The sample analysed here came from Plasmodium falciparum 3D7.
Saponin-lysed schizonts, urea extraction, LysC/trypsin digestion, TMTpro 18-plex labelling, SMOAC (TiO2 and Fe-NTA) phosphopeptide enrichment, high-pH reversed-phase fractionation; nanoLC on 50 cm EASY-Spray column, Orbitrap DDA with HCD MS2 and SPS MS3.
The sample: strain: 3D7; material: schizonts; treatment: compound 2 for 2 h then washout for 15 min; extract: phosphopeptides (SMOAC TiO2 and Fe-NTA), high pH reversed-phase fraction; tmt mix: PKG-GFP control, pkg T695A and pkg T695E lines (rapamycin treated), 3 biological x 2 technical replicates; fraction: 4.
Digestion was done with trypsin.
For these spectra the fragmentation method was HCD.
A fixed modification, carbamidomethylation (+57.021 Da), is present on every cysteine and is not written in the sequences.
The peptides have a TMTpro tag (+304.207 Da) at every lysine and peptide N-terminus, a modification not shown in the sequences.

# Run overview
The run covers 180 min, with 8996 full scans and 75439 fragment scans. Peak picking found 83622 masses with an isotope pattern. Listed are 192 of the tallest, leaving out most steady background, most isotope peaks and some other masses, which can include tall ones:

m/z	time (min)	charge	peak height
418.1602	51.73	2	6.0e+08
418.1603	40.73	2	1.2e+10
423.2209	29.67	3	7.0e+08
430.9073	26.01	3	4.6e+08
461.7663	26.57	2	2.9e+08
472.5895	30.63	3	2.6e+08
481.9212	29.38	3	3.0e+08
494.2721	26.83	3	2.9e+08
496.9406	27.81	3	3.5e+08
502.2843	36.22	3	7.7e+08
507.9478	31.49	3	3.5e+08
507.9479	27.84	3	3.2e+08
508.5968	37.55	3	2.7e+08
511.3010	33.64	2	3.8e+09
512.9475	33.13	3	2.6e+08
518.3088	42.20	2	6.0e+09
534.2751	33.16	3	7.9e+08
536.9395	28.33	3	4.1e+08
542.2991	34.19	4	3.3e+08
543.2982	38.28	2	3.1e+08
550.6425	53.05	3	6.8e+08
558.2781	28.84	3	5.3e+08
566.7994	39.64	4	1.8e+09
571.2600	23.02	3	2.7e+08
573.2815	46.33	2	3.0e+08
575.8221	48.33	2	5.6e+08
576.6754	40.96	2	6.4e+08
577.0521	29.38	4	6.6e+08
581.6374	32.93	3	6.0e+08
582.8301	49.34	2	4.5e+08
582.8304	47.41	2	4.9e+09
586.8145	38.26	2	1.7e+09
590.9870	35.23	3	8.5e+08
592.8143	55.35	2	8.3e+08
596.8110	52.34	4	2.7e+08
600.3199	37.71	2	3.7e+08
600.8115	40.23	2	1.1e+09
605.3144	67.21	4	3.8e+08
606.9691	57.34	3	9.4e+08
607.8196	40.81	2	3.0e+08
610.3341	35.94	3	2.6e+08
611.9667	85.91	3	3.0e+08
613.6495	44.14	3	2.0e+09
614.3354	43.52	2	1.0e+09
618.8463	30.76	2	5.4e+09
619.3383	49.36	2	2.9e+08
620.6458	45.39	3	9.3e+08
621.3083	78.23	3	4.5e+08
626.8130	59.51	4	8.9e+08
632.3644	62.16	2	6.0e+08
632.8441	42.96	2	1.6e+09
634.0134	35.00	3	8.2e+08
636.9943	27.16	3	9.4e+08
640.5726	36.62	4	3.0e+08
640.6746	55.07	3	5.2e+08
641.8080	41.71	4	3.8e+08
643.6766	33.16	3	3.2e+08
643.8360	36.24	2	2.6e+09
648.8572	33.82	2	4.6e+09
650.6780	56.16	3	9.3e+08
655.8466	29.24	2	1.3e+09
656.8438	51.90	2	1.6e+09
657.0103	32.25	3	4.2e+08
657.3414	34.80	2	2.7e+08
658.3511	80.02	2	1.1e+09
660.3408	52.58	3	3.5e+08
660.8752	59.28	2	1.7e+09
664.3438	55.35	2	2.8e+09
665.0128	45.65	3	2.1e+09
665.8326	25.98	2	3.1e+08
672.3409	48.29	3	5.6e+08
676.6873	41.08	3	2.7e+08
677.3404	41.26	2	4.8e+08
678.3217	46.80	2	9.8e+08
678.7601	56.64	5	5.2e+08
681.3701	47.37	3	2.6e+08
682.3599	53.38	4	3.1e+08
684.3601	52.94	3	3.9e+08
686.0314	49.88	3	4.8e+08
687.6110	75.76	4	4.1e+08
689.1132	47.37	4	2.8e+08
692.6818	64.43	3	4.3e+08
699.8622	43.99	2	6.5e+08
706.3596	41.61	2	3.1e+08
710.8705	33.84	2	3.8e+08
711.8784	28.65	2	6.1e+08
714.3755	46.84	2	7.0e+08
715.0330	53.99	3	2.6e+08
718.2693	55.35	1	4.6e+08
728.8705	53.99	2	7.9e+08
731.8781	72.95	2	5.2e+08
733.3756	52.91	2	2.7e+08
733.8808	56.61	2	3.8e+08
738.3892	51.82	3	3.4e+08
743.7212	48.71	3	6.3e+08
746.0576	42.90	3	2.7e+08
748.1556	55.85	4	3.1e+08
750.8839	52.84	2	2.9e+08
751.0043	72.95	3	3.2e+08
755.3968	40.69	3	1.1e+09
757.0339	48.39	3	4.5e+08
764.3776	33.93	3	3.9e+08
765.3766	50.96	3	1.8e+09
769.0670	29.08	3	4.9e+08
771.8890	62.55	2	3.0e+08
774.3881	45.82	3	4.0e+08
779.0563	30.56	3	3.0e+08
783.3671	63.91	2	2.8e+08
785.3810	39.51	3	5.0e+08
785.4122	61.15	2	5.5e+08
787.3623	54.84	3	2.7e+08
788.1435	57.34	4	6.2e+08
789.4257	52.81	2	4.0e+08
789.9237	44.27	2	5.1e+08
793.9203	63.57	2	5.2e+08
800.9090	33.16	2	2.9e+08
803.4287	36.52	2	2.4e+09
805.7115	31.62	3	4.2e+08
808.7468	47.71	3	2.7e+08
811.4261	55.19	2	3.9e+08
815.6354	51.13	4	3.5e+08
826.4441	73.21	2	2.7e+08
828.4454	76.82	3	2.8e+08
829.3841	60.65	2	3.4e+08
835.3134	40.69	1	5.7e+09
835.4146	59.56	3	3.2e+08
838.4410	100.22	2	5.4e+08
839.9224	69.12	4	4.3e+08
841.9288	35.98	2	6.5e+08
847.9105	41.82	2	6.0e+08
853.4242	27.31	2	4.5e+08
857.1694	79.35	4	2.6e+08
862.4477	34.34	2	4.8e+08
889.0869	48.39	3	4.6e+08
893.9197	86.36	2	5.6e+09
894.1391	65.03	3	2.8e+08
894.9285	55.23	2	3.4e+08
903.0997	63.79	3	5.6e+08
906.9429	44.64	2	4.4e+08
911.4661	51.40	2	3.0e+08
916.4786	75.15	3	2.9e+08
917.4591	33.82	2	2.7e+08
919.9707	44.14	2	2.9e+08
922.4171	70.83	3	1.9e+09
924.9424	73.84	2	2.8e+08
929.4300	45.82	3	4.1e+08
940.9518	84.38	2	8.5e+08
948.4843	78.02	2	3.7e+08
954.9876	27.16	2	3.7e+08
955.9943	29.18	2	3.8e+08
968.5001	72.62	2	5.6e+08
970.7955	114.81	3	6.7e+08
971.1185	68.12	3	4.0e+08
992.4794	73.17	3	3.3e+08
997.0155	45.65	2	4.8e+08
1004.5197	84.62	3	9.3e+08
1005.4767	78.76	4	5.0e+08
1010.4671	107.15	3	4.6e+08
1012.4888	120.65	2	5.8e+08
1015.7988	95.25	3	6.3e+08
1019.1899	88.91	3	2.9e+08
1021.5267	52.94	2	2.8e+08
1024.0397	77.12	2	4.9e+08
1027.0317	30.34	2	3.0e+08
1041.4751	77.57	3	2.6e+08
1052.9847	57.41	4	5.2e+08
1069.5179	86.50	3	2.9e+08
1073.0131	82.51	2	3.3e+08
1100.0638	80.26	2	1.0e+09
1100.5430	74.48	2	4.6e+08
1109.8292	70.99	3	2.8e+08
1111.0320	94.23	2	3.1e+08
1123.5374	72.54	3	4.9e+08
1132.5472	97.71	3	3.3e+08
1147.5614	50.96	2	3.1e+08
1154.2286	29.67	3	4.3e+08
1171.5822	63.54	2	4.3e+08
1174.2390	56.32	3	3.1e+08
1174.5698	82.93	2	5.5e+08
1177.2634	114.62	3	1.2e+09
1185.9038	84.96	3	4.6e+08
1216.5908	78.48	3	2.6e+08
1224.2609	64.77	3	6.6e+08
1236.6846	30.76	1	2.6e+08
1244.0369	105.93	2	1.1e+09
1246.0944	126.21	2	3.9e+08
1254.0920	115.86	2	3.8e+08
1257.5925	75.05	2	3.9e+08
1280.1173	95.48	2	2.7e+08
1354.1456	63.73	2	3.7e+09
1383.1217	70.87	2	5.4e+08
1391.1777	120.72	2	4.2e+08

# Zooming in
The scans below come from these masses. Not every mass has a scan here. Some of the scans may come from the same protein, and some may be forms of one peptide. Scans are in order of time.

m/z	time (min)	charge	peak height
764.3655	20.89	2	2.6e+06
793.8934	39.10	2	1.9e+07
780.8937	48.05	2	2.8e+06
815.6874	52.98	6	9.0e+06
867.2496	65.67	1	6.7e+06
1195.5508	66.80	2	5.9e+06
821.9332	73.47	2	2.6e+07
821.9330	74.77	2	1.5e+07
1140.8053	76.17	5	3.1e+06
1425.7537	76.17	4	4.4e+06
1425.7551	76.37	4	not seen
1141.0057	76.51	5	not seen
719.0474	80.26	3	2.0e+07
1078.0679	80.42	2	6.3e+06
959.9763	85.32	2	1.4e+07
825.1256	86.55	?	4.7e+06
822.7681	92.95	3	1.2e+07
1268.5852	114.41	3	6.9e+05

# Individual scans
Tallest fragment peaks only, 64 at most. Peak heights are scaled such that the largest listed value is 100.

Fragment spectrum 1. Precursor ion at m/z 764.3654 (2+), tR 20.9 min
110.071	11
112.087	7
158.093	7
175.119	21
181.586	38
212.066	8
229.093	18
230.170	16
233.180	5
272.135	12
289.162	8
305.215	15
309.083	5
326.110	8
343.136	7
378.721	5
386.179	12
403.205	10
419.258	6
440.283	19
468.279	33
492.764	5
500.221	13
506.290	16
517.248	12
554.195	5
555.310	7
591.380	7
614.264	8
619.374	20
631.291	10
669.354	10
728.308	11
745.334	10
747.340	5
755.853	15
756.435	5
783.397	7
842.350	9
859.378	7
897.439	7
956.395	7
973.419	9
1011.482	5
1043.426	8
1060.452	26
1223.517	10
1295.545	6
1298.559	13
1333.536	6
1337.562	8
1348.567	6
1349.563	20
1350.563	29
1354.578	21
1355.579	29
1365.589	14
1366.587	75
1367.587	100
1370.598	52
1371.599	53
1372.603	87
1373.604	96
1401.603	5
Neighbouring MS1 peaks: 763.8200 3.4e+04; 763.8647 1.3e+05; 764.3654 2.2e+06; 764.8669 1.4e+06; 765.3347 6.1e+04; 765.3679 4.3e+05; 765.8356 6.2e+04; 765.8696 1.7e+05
Leading candidate: YSNNNNNNNR
How sure: 99%
Protein: ABC1 family, putative (PF3D7_0810200, Q8IAT7)
Fragment assignments:
m/z 112.09: immonium R-NH3
m/z 158.09: y1-NH3
m/z 175.12: y1
m/z 272.14: y2-NH3
m/z 289.16: y2
m/z 305.22: cleaved tag
m/z 343.14: NNN internal
m/z 386.18: y3-NH3
m/z 403.21: y3
m/z 440.28: a1
m/z 468.28: b1
m/z 500.22: y4-NH3
m/z 517.25: y4
m/z 555.31: b2
m/z 614.26: y5-NH3
m/z 631.29: y5
m/z 669.35: b3
m/z 728.31: y6-NH3
m/z 745.33: y6
m/z 755.85: parent-NH3²⁺
m/z 783.40: b4
m/z 842.35: y7-NH3
m/z 859.38: y7
m/z 897.44: b5
m/z 956.40: y8-NH3
m/z 973.42: y8
m/z 1011.48: b6
m/z 1043.43: y9-NH3
m/z 1060.45: y9

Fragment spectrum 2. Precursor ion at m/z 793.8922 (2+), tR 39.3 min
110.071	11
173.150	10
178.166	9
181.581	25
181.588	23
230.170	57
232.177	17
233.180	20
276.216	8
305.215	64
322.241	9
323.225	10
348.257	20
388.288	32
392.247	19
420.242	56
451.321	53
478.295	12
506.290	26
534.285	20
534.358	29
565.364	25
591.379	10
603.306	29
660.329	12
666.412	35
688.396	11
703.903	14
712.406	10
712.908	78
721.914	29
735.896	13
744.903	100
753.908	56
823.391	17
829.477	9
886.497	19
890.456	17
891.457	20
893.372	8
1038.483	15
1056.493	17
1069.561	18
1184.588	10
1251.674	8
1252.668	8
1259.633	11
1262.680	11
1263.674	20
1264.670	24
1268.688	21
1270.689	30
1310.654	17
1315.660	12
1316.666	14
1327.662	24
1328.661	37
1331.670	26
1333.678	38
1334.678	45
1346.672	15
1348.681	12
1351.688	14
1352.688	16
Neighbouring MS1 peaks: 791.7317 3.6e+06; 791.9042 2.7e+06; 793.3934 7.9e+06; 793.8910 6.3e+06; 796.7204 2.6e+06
Leading candidate: DNS[Phospho]GYTNK
How sure: 99%
Protein: Protein DOP1 homolog PFC0245c (PFC0245c, O97239)
Fragment assignments:
m/z 305.22: cleaved tag
m/z 392.25: a1
m/z 420.24: b1
m/z 451.32: y1
m/z 506.29: a2
m/z 534.29: b2
m/z 565.36: y2
m/z 603.31: b3-H3PO4
m/z 660.33: b4-H3PO4
m/z 666.41: y3
m/z 744.90: parent-H3PO4²⁺
m/z 823.39: b5-H3PO4
m/z 829.48: y4
m/z 886.50: y5
m/z 1038.48: b7-H3PO4
m/z 1069.56: y7-H3PO4

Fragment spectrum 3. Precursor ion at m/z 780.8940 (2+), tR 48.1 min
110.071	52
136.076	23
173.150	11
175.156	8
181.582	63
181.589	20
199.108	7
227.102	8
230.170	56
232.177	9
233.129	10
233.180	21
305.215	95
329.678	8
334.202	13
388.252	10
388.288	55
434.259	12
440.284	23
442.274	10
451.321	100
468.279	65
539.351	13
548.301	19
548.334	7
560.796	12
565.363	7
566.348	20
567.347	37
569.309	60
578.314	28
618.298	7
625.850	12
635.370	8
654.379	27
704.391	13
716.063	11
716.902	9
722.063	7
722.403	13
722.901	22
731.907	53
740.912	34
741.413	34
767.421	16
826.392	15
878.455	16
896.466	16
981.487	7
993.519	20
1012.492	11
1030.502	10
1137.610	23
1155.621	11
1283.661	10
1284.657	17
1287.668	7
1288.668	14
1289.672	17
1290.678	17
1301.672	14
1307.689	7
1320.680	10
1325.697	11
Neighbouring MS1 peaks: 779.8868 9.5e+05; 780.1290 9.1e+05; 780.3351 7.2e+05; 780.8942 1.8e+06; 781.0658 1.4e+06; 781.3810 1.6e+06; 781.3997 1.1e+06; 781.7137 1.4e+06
Leading candidate: YVSSSS[Phospho]DK
How sure: 85%
Other candidates: YVSSS[Phospho]SDK, probability 15%
Positional isomers that this scan does not fully resolve.
Protein: Protein DOP1 homolog PFC0245c (PFC0245c, O97239)
Fragment assignments (first sequence):
m/z 136.08: immonium Y
m/z 305.22: cleaved tag
m/z 440.28: a1
m/z 451.32: y1
m/z 468.28: b1
m/z 539.35: a2
m/z 548.33: y2-H2O
m/z 566.35: y2
m/z 567.35: b2
m/z 635.37: y3-H3PO4
m/z 654.38: b3
m/z 722.40: y4-H3PO4
m/z 731.91: parent-H3PO4²⁺
m/z 741.41: b4
m/z 896.47: y6-H3PO4
m/z 1012.49: b7-H3PO4

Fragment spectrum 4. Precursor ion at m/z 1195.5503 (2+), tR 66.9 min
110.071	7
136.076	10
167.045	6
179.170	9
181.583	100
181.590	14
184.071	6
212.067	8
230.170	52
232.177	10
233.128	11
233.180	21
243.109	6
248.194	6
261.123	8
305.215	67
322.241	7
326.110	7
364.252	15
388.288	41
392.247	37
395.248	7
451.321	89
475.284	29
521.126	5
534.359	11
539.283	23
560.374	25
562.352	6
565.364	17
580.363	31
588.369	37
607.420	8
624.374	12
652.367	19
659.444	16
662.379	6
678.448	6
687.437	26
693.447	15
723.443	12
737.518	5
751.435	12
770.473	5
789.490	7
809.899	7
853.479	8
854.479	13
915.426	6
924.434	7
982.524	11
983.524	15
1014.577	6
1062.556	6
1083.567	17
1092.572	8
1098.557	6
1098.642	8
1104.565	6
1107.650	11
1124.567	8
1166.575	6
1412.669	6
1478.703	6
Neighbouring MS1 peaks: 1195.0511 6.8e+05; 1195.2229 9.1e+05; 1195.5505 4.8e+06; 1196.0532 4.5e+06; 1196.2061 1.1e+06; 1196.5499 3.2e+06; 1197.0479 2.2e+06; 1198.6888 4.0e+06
Leading candidate: SM[Oxidation]IVM[Oxidation]NNS[Phospho]DECIEK
How sure: 99%
Protein: Protein DOP1 homolog PFC0245c (PFC0245c, O97239)
Fragment assignments:
m/z 305.22: cleaved tag
m/z 364.25: a1
m/z 392.25: b1
m/z 451.32: y1
m/z 475.28: b2-CH4SO
m/z 539.28: b2
m/z 562.35: y2-H2O
m/z 580.36: y2
m/z 588.37: b3-CH4SO
m/z 624.37: a3
m/z 652.37: b3
m/z 687.44: b4-CH4SO
m/z 693.45: y3
m/z 723.44: a4
m/z 751.44: b4
m/z 853.48: y4
m/z 982.52: y5
m/z 1062.56: b7-CH4SO
m/z 1166.58: y7-H3PO4

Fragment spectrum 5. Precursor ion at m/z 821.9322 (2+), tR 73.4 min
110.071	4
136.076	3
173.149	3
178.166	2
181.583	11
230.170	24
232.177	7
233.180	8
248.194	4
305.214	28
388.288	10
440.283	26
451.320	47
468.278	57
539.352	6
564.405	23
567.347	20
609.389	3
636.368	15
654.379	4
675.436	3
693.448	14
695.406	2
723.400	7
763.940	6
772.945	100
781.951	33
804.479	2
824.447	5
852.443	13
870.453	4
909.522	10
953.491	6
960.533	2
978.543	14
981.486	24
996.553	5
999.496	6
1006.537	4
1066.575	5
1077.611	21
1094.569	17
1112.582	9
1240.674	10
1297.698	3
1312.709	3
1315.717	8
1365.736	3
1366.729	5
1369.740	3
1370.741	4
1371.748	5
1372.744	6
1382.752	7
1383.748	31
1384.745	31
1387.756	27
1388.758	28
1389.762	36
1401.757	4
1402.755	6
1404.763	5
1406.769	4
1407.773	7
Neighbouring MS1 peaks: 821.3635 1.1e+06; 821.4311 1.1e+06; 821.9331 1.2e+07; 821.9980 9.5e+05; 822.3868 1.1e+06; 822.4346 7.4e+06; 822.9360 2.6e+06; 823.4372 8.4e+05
Leading candidate: YVS[Phospho]SEELK
How sure: 75%
Other candidates: YVSS[Phospho]EELK, probability 20%
Positional isomers that this scan does not fully resolve.
Protein: Protein DOP1 homolog PFC0245c (PFC0245c, O97239)
Fragment assignments (first sequence):
m/z 136.08: immonium Y
m/z 305.21: cleaved tag
m/z 440.28: a1
m/z 451.32: y1
m/z 468.28: b1
m/z 539.35: a2
m/z 564.41: y2
m/z 567.35: b2
m/z 636.37: b3-H3PO4
m/z 675.44: y3-H2O
m/z 693.45: y3
m/z 723.40: b4-H3PO4
m/z 772.95: parent-H3PO4²⁺
m/z 804.48: y4-H2O
m/z 852.44: b5-H3PO4
m/z 909.52: y5
m/z 978.54: y6-H3PO4
m/z 981.49: b6-H3PO4
m/z 1077.61: y7-H3PO4
m/z 1094.57: b7-H3PO4

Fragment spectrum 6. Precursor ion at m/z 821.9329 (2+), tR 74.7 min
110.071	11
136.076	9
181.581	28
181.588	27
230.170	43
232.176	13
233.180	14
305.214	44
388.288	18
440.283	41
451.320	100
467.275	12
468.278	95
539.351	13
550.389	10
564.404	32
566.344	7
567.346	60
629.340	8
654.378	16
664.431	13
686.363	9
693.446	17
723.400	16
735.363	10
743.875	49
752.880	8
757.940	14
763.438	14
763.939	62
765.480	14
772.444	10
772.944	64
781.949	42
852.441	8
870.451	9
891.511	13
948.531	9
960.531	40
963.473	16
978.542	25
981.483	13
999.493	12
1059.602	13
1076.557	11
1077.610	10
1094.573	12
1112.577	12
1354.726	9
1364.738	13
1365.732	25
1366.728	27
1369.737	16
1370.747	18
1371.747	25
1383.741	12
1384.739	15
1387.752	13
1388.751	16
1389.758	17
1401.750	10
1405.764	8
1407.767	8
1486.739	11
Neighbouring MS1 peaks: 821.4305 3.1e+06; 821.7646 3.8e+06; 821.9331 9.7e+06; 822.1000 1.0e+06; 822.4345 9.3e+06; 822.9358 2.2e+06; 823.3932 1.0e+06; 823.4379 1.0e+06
Leading candidate: YVSS[Phospho]EELK
How sure: 99%
Protein: Protein DOP1 homolog PFC0245c (PFC0245c, O97239)
Fragment assignments:
m/z 136.08: immonium Y
m/z 305.21: cleaved tag
m/z 440.28: a1
m/z 451.32: y1
m/z 468.28: b1
m/z 539.35: a2
m/z 564.40: y2
m/z 567.35: b2
m/z 654.38: b3
m/z 693.45: y3
m/z 723.40: b4-H3PO4
m/z 772.94: parent-H3PO4²⁺
m/z 852.44: b5-H3PO4
m/z 891.51: y5-H3PO4
m/z 978.54: y6-H3PO4
m/z 981.48: b6-H3PO4
m/z 1077.61: y7-H3PO4
m/z 1094.57: b7-H3PO4

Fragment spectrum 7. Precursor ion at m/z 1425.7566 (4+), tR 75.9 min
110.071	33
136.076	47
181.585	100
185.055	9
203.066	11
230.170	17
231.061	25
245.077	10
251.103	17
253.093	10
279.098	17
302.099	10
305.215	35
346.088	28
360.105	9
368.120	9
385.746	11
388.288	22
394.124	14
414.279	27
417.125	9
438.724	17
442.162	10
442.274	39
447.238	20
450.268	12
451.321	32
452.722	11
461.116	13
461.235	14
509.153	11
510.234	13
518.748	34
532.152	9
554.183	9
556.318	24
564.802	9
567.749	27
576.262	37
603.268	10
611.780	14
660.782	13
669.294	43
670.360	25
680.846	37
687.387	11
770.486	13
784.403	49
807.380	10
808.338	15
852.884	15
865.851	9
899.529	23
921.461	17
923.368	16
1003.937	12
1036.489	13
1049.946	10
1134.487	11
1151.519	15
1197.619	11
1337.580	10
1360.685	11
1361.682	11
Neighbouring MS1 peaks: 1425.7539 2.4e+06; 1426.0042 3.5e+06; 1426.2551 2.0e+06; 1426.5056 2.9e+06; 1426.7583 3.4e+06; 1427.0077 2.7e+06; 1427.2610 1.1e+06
Leading candidate: HNNNHDDADYDDDEDDDDDDDDAYYDYDDCS[Phospho]DYS[Phospho]NDEYRK
How sure: 30%
Other candidates: HNNNHDDADYDDDEDDDDDDDDAYYDY[Phospho]DDCSDYS[Phospho]NDEYRK, probability 20%; HNNNHDDADYDDDEDDDDDDDDAYY[Phospho]DYDDCSDYS[Phospho]NDEYRK, probability 20%; HNNNHDDADYDDDEDDDDDDDDAY[Phospho]YDYDDCSDYS[Phospho]NDEYRK, probability 15%
Positional isomers that this scan does not fully resolve.
Protein: Importin-7, putative (PF3D7_0706000, C0H4L1)
Fragment assignments (first sequence):
m/z 110.07: immonium H
m/z 136.08: immonium Y
m/z 203.07: DD-CO internal
m/z 231.06: DD internal
m/z 245.08: DE internal
m/z 251.10: DY-CO internal
m/z 253.09: HD internal
m/z 279.10: DY internal
m/z 302.10: DDA internal
m/z 305.22: cleaved tag
m/z 346.09: DDD internal
m/z 360.11: DDE internal
m/z 368.12: HDD internal
m/z 385.75: y3²⁺
m/z 394.12: DYD internal
m/z 414.28: a1
m/z 417.13: DDAD internal
m/z 442.16: YYD internal
m/z 442.27: b1
m/z 450.27: y4²⁺
m/z 451.32: y1
m/z 452.72: b5-NH3²⁺
m/z 461.12: DDDD internal
m/z 461.24: b5²⁺
m/z 509.15: DYDD internal
m/z 510.23: b6-NH3²⁺
m/z 518.75: b6²⁺
m/z 556.32: b2
m/z 564.80: y6²⁺
m/z 567.75: b7-NH3²⁺
m/z 576.26: b7²⁺
m/z 603.27: b8-NH3²⁺
m/z 611.78: b8²⁺
m/z 660.78: b9-NH3²⁺
m/z 669.29: b9²⁺
m/z 670.36: b3
m/z 680.85: y8-H3PO4²⁺
m/z 770.49: y3
m/z 784.40: b4
m/z 808.34: b11²⁺
m/z 865.85: b12²⁺
m/z 899.53: y4
m/z 921.46: b5
m/z 923.37: b13²⁺
m/z 1036.49: b6
m/z 1134.49: b7-NH3
m/z 1151.52: b7
m/z 1197.62: y7-H3PO4
m/z 1337.58: b9
m/z 1360.69: y8-H3PO4
m/z 1361.68: y8-H3PO4 iso1

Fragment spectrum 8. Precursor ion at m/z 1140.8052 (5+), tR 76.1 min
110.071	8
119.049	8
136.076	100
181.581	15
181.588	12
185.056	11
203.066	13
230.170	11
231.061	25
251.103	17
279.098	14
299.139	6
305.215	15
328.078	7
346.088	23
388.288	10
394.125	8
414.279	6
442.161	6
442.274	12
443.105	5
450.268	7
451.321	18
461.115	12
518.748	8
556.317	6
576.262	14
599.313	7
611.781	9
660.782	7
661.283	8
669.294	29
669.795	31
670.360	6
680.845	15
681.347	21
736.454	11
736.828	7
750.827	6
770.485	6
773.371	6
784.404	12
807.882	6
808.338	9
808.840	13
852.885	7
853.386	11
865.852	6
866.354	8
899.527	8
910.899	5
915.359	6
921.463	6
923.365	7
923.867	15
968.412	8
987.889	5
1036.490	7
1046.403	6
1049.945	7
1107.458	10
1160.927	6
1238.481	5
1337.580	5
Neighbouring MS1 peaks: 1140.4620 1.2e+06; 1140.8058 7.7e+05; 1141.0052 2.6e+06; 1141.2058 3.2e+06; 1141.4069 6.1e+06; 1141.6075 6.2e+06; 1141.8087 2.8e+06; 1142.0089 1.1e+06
Leading candidate: HNNNHDDADYDDDEDDDDDDDDAYYDYDDCS[Phospho]DYS[Phospho]NDEYRK
How sure: 35%
Other candidates: HNNNHDDADYDDDEDDDDDDDDAYYDY[Phospho]DDCSDYS[Phospho]NDEYRK, probability 20%; HNNNHDDADYDDDEDDDDDDDDAYY[Phospho]DYDDCSDYS[Phospho]NDEYRK, probability 15%; HNNNHDDADYDDDEDDDDDDDDAY[Phospho]YDYDDCSDYS[Phospho]NDEYRK, probability 15%
Positional isomers that this scan does not fully resolve.
Protein: Importin-7, putative (PF3D7_0706000, C0H4L1)
Fragment assignments (first sequence):
m/z 110.07: immonium H
m/z 136.08: immonium Y
m/z 203.07: DD-CO internal
m/z 231.06: DD internal
m/z 251.10: DY-CO internal
m/z 279.10: DY internal
m/z 305.22: cleaved tag
m/z 346.09: DDD internal
m/z 394.13: DYD internal
m/z 414.28: a1
m/z 442.16: YYD internal
m/z 442.27: b1
m/z 450.27: y4²⁺
m/z 451.32: y1
m/z 461.12: DDDD internal
m/z 518.75: b6²⁺
m/z 556.32: b2
m/z 576.26: b7²⁺
m/z 599.31: y7-H3PO4²⁺
m/z 611.78: b8²⁺
m/z 660.78: b9-NH3²⁺
m/z 661.28: b9-NH3²⁺ iso1
m/z 669.29: b9²⁺
m/z 669.80: b9²⁺ iso1
m/z 670.36: b3
m/z 680.85: y8-H3PO4²⁺
m/z 681.35: y8-H3PO4²⁺ iso1
m/z 750.83: b10²⁺
m/z 770.49: y3
m/z 784.40: b4
m/z 808.34: b11²⁺
m/z 808.84: b11²⁺ iso1
m/z 865.85: b12²⁺
m/z 866.35: b12²⁺ iso1
m/z 899.53: y4
m/z 921.46: b5
m/z 923.37: b13²⁺
m/z 987.89: b14²⁺
m/z 1036.49: b6
m/z 1337.58: b9

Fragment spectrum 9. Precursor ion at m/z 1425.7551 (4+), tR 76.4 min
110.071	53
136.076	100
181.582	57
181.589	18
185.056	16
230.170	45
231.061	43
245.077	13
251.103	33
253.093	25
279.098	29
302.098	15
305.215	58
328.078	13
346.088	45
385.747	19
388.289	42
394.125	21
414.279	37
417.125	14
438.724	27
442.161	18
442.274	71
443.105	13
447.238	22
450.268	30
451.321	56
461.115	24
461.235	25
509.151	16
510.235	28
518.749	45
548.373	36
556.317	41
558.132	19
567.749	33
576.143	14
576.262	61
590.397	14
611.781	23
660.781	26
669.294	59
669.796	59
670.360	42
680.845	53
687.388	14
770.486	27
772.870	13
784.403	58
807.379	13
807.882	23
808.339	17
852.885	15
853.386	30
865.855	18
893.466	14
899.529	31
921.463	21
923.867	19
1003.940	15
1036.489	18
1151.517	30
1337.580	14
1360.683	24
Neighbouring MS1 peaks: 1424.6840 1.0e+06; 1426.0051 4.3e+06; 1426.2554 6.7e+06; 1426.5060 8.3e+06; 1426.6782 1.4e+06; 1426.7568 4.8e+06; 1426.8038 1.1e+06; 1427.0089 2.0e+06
Leading candidate: HNNNHDDADYDDDEDDDDDDDDAYYDYDDCS[Phospho]DYS[Phospho]NDEYRK
How sure: 30%
Other candidates: HNNNHDDADYDDDEDDDDDDDDAYYDY[Phospho]DDCSDYS[Phospho]NDEYRK, probability 20%; HNNNHDDADYDDDEDDDDDDDDAYY[Phospho]DYDDCSDYS[Phospho]NDEYRK, probability 20%; HNNNHDDADYDDDEDDDDDDDDAY[Phospho]YDYDDCSDYS[Phospho]NDEYRK, probability 15%
Positional isomers that this scan does not fully resolve.
Protein: Importin-7, putative (PF3D7_0706000, C0H4L1)
Fragment assignments (first sequence):
m/z 110.07: immonium H
m/z 136.08: immonium Y
m/z 231.06: DD internal
m/z 245.08: DE internal
m/z 251.10: DY-CO internal
m/z 253.09: HD internal
m/z 279.10: DY internal
m/z 302.10: DDA internal
m/z 305.22: cleaved tag
m/z 346.09: DDD internal
m/z 385.75: y3²⁺
m/z 394.13: DYD internal
m/z 414.28: a1
m/z 417.13: DDAD internal
m/z 442.16: YYD internal
m/z 442.27: b1
m/z 450.27: y4²⁺
m/z 451.32: y1
m/z 461.12: DDDD internal
m/z 461.24: b5²⁺
m/z 509.15: DYDD internal
m/z 510.24: b6-NH3²⁺
m/z 518.75: b6²⁺
m/z 556.32: b2
m/z 567.75: b7-NH3²⁺
m/z 576.26: b7²⁺
m/z 590.40: y2-NH3
m/z 611.78: b8²⁺
m/z 660.78: b9-NH3²⁺
m/z 669.29: b9²⁺
m/z 669.80: b9²⁺ iso1
m/z 670.36: b3
m/z 680.85: y8-H3PO4²⁺
m/z 770.49: y3
m/z 784.40: b4
m/z 808.34: b11²⁺
m/z 865.86: b12²⁺
m/z 893.47: a5
m/z 899.53: y4
m/z 921.46: b5
m/z 1036.49: b6
m/z 1151.52: b7
m/z 1337.58: b9
m/z 1360.68: y8-H3PO4

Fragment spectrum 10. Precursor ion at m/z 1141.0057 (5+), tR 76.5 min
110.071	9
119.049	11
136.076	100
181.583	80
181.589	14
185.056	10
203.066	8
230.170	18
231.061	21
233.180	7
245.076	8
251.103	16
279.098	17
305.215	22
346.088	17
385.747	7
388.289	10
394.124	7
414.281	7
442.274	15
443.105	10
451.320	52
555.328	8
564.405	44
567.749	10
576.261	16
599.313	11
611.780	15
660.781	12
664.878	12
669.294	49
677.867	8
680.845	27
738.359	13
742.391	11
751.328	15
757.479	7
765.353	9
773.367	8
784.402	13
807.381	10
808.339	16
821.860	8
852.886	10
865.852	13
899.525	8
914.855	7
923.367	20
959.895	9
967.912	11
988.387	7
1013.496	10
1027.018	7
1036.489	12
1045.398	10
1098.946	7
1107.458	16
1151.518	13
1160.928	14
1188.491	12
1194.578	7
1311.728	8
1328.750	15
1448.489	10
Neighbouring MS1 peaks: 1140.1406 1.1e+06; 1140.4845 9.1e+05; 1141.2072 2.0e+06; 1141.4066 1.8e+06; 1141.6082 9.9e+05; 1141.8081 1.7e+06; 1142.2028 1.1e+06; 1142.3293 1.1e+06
Leading candidate: HNNNHDDADYDDDEDDDDDDDDAYYDYDDCS[Phospho]DYS[Phospho]NDEYRK as its M+1 isotope
How sure: 65%
Other candidates: HNNNHDDADYDDDEDDDDDDDDAYYDY[Phospho]DDCSDYS[Phospho]NDEYRK as its M+1 isotope, probability 10%; HNNNHDDADYDDDEDDDDDDDDAYY[Phospho]DYDDCSDYS[Phospho]NDEYRK as its M+1 isotope, probability 5%; HNNNHDDADYDDDEDDDDDDDDAY[Phospho]YDYDDCSDYS[Phospho]NDEYRK as its M+1 isotope, probability 5%
Positional isomers that this scan does not fully resolve.
Protein: Importin-7, putative (PF3D7_0706000, C0H4L1)
Fragment assignments (first sequence):
m/z 110.07: immonium H
m/z 136.08: immonium Y
m/z 203.07: DD-CO internal
m/z 231.06: DD internal
m/z 245.08: DE internal
m/z 251.10: DY-CO internal
m/z 279.10: DY internal
m/z 305.22: cleaved tag
m/z 346.09: DDD internal
m/z 385.75: y3²⁺
m/z 394.12: DYD internal
m/z 414.28: a1
m/z 442.27: b1
m/z 451.32: y1
m/z 567.75: b7-NH3²⁺
m/z 576.26: b7²⁺
m/z 599.31: y7-H3PO4²⁺
m/z 611.78: b8²⁺
m/z 660.78: b9-NH3²⁺
m/z 669.29: b9²⁺
m/z 680.85: y8-H3PO4²⁺
m/z 738.36: y9-H3PO4²⁺
m/z 784.40: b4
m/z 808.34: b11²⁺
m/z 821.86: y10-H3PO4²⁺
m/z 865.85: b12²⁺
m/z 899.53: y4
m/z 914.86: b13-NH3²⁺
m/z 923.37: b13²⁺
m/z 1036.49: b6
m/z 1045.40: b15²⁺
m/z 1151.52: b7

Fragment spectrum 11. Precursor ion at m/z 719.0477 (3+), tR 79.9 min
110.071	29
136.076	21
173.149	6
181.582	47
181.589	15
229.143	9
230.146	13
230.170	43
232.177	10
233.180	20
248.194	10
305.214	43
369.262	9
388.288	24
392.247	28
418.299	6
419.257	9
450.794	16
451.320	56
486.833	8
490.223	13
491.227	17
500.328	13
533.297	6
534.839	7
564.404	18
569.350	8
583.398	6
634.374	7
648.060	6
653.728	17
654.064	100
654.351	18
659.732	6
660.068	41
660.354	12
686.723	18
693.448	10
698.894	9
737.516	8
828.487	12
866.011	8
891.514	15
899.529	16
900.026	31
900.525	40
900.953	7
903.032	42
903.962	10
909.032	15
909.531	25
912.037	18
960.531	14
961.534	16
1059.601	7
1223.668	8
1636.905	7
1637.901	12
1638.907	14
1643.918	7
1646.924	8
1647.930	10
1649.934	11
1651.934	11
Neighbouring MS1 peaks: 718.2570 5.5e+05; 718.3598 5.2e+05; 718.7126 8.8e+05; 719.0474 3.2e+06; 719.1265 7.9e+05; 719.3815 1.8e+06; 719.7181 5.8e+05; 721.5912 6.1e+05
Against scan 6, this peptide measures about 512.27 Da heavier. Shared peaks include scan 6's y1, y2 and y3.
Leading candidate: KYVS[Phospho]S[Phospho]EELK
How sure: 99%
Protein: Protein DOP1 homolog PFC0245c (PFC0245c, O97239)
Fragment assignments:
m/z 136.08: immonium Y
m/z 305.21: cleaved tag
m/z 369.26: b1²⁺
m/z 450.79: b2²⁺
m/z 451.32: y1
m/z 500.33: b3²⁺
m/z 534.84: b4-H3PO4²⁺
m/z 564.40: y2
m/z 693.45: y3
m/z 737.52: b1
m/z 891.51: y5-H3PO4

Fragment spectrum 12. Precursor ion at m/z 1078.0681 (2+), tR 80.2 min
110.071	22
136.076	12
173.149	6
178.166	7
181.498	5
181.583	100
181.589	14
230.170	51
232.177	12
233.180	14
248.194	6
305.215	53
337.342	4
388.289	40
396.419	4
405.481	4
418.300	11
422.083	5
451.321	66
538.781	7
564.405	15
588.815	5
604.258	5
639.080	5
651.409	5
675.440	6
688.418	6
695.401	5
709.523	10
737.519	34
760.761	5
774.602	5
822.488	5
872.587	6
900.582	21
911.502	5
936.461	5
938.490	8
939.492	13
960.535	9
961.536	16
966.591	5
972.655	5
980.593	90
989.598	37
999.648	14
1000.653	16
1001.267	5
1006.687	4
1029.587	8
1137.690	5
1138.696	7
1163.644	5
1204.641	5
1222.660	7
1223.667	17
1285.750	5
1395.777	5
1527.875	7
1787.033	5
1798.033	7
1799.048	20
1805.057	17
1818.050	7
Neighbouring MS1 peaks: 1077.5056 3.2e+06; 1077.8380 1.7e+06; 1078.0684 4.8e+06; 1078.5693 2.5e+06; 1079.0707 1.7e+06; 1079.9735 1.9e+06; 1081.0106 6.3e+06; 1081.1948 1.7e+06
Same neutral mass as scan 11, at another charge and at about the same time. Recurring here: scan 11's b1, y1 and y2.
Leading candidate: KYVS[Phospho]S[Phospho]EELK
How sure: 99%
Protein: Protein DOP1 homolog PFC0245c (PFC0245c, O97239)
Fragment assignments:
m/z 136.08: immonium Y
m/z 305.22: cleaved tag
m/z 451.32: y1
m/z 564.41: y2
m/z 675.44: y3-H2O
m/z 709.52: a1
m/z 737.52: b1
m/z 822.49: y4
m/z 872.59: a2
m/z 900.58: b2
m/z 999.65: b3
m/z 1000.65: b3 iso1

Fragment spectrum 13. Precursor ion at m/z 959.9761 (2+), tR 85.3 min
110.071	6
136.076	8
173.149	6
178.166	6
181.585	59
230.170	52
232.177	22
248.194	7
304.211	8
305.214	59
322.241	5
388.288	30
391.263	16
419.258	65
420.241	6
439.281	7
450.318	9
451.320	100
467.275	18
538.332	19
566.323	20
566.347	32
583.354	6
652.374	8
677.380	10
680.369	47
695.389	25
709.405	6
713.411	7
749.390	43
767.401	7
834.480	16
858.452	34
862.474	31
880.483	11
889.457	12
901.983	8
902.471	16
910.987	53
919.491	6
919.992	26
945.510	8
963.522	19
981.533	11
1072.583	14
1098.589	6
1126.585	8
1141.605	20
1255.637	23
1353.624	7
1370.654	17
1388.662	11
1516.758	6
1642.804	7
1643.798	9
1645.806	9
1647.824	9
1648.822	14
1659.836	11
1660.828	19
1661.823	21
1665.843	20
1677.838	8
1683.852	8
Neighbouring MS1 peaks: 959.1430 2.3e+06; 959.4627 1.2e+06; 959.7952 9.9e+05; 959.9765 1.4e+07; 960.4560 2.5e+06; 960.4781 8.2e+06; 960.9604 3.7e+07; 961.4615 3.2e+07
Leading candidate: NFNSLT[Phospho]YEDK
How sure: 90%
Other candidates: NFNS[Phospho]LTYEDK, probability 10%
Positional isomers that this scan does not fully resolve.
Protein: Protein DOP1 homolog PFC0245c (PFC0245c, O97239)
Fragment assignments (first sequence):
m/z 136.08: immonium Y
m/z 305.21: cleaved tag
m/z 391.26: a1
m/z 419.26: b1
m/z 451.32: y1
m/z 538.33: a2
m/z 566.32: b2
m/z 566.35: y2
m/z 652.37: a3
m/z 677.38: y3-H2O
m/z 680.37: b3
m/z 695.39: y3
m/z 749.39: b4-H2O
m/z 767.40: b4
m/z 858.45: y4
m/z 862.47: b5-H2O
m/z 880.48: b5
m/z 910.99: parent-H3PO4²⁺
m/z 963.52: b6-H3PO4
m/z 1126.59: b7-H3PO4
m/z 1141.61: y7-H3PO4
m/z 1255.64: b8-H3PO4
m/z 1370.65: b9-H3PO4

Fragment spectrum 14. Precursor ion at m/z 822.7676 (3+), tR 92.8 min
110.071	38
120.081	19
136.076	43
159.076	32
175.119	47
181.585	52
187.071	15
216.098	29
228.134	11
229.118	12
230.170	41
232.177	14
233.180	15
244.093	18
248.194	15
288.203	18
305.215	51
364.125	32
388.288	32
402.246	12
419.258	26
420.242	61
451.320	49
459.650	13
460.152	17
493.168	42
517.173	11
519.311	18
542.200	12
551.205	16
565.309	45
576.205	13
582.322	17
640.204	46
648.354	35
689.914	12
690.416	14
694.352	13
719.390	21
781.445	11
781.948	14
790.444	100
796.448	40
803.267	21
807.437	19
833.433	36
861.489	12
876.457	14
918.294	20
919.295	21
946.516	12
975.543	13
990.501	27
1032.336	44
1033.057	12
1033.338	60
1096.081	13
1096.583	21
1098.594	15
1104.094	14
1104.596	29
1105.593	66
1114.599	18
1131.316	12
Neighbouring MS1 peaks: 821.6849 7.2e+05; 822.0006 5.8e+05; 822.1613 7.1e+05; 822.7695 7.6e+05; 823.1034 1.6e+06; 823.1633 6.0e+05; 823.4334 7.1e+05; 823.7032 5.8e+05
Leading candidate: DVEANIKNS[Phospho]LEYNLR
How sure: 99%
Protein: Importin-7, putative (PF3D7_0706000, C0H4L1)
Fragment assignments:
m/z 136.08: immonium Y
m/z 175.12: y1
m/z 288.20: y2
m/z 305.22: cleaved tag
m/z 402.25: y3
m/z 420.24: b1
m/z 519.31: b2
m/z 565.31: y4
m/z 648.35: b3
m/z 689.91: b7²⁺
m/z 690.42: b7²⁺ iso1
m/z 694.35: y5
m/z 719.39: b4
m/z 781.45: b9-H3PO4²⁺
m/z 781.95: b9-H3PO4²⁺ iso1
m/z 807.44: y6
m/z 833.43: b5
m/z 876.46: y7-H3PO4
m/z 946.52: b6
m/z 990.50: y8-H3PO4

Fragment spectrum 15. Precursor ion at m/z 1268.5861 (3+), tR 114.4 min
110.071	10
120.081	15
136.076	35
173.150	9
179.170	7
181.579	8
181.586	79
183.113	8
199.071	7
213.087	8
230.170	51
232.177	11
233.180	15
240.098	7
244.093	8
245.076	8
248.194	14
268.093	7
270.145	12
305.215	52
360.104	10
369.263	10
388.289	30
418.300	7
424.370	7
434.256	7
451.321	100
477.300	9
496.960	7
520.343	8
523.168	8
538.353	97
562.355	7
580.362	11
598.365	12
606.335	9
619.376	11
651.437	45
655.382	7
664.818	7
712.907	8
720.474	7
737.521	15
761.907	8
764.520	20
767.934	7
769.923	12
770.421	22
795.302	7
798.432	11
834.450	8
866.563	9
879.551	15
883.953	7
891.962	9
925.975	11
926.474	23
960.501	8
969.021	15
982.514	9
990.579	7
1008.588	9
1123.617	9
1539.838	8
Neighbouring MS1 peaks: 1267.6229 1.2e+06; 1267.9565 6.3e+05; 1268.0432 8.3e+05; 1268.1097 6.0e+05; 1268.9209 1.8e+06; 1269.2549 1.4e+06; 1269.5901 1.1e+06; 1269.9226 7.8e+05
Leading candidate: KESLENNDGADS[Phospho]ICS[Phospho]EYDEDILSK
How sure: 60%
Other candidates: KESLENNDGADS[Phospho]ICSEY[Phospho]DEDILSK, probability 35%
Positional isomers that this scan does not fully resolve.
Protein: Importin-7, putative (PF3D7_0706000, C0H4L1)
Fragment assignments (first sequence):
m/z 136.08: immonium Y
m/z 244.09: EN internal
m/z 245.08: DE internal
m/z 305.22: cleaved tag
m/z 360.10: DED internal
m/z 369.26: b1²⁺
m/z 451.32: y1
m/z 477.30: b3²⁺
m/z 520.34: y2-H2O
m/z 523.17: YDED internal
m/z 538.35: y2
m/z 598.37: b5²⁺
m/z 651.44: y3
m/z 655.38: b6²⁺
m/z 737.52: b1
m/z 764.52: y4
m/z 769.92: b8²⁺
m/z 770.42: b8²⁺ iso1
m/z 798.43: b9²⁺
m/z 866.56: b2
m/z 879.55: y5
m/z 925.98: b12-H3PO4²⁺
m/z 926.47: b12-H3PO4²⁺ iso1
m/z 982.51: b13-H3PO4²⁺
m/z 990.58: y6-H2O
m/z 1008.59: y6
m/z 1123.62: y7

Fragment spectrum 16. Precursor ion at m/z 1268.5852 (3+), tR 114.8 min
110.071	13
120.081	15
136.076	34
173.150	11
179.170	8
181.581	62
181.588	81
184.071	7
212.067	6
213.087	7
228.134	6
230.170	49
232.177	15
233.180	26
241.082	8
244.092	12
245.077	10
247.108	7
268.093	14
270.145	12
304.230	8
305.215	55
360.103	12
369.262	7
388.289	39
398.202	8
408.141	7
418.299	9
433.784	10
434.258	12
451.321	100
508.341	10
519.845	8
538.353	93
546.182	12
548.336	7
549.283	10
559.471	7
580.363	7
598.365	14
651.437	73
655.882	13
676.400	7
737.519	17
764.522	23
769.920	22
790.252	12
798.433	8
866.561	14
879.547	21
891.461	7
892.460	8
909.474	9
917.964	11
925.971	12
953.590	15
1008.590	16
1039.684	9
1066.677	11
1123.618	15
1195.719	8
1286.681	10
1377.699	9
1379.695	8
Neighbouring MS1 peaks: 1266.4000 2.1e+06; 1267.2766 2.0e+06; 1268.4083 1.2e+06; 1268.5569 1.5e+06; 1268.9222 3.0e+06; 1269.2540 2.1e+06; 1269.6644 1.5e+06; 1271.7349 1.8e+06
Leading candidate: KESLENNDGADS[Phospho]ICS[Phospho]EYDEDILSK
How sure: 98%
Protein: Importin-7, putative (PF3D7_0706000, C0H4L1)
Fragment assignments:
m/z 136.08: immonium Y
m/z 244.09: EN internal
m/z 245.08: DE internal
m/z 305.22: cleaved tag
m/z 360.10: DED internal
m/z 369.26: b1²⁺
m/z 408.14: EYD internal
m/z 433.78: b2²⁺
m/z 451.32: y1
m/z 538.35: y2
m/z 598.37: b5²⁺
m/z 651.44: y3
m/z 737.52: b1
m/z 764.52: y4
m/z 769.92: b8²⁺
m/z 798.43: b9²⁺
m/z 866.56: b2
m/z 879.55: y5
m/z 891.46: b11²⁺
m/z 925.97: b12-H3PO4²⁺
m/z 953.59: b3
m/z 1008.59: y6
m/z 1066.68: b4
m/z 1123.62: y7
m/z 1195.72: b5
m/z 1286.68: y8

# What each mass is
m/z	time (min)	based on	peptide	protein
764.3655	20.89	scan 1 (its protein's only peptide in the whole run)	YSNNNNNNNR	ABC1 family, putative (Q8IAT7) (rests on one peptide)
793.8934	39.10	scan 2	DNS[Phospho]GYTNK	PFC0245c
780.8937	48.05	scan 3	YVSSSS[Phospho]DK (site uncertain)	PFC0245c
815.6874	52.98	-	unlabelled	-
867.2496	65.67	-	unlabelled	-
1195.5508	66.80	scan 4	SM[Oxidation]IVM[Oxidation]NNS[Phospho]DECIEK	PFC0245c
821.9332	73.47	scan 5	YVS[Phospho]SEELK (site uncertain)	PFC0245c
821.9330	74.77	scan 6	YVSS[Phospho]EELK	PFC0245c
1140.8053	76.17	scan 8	HNNNHDDADYDDDEDDDDDDDDAYYDYDDCS[Phospho]DYS[Phospho]NDEYRK (site uncertain)	Importin-7, putative (C0H4L1)
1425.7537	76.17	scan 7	HNNNHDDADYDDDEDDDDDDDDAYYDYDDCS[Phospho]DYS[Phospho]NDEYRK (site uncertain)	Importin-7, putative (C0H4L1)
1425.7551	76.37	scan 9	HNNNHDDADYDDDEDDDDDDDDAYYDYDDCS[Phospho]DYS[Phospho]NDEYRK (site uncertain)	Importin-7, putative (C0H4L1)
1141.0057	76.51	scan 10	HNNNHDDADYDDDEDDDDDDDDAYYDYDDCS[Phospho]DYS[Phospho]NDEYRK as its M+1 isotope (site uncertain)	Importin-7, putative (C0H4L1)
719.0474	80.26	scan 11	KYVS[Phospho]S[Phospho]EELK	PFC0245c
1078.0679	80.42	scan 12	KYVS[Phospho]S[Phospho]EELK	PFC0245c
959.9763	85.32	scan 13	NFNSLT[Phospho]YEDK (site uncertain)	PFC0245c
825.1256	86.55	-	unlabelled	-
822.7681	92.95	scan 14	DVEANIKNS[Phospho]LEYNLR	Importin-7, putative (C0H4L1)
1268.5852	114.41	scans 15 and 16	KESLENNDGADS[Phospho]ICS[Phospho]EYDEDILSK	Importin-7, putative (C0H4L1)

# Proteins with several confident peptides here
- Scans 2, 3, 4, 5, 6, 11, 12 and 13: 6 peptides of Protein DOP1 homolog PFC0245c (PFC0245c, O97239). These scans cover residues 2811-2824, 3341-3348, 3380-3387, 3390-3399 and 3613-3621 of its 3933 residues.
- Scans 7, 8, 9, 10, 14, 15 and 16: 3 peptides of Importin-7, putative (PF3D7_0706000, C0H4L1). These scans cover residues 631-645, 939-962 and 1136-1175 of its 1229 residues.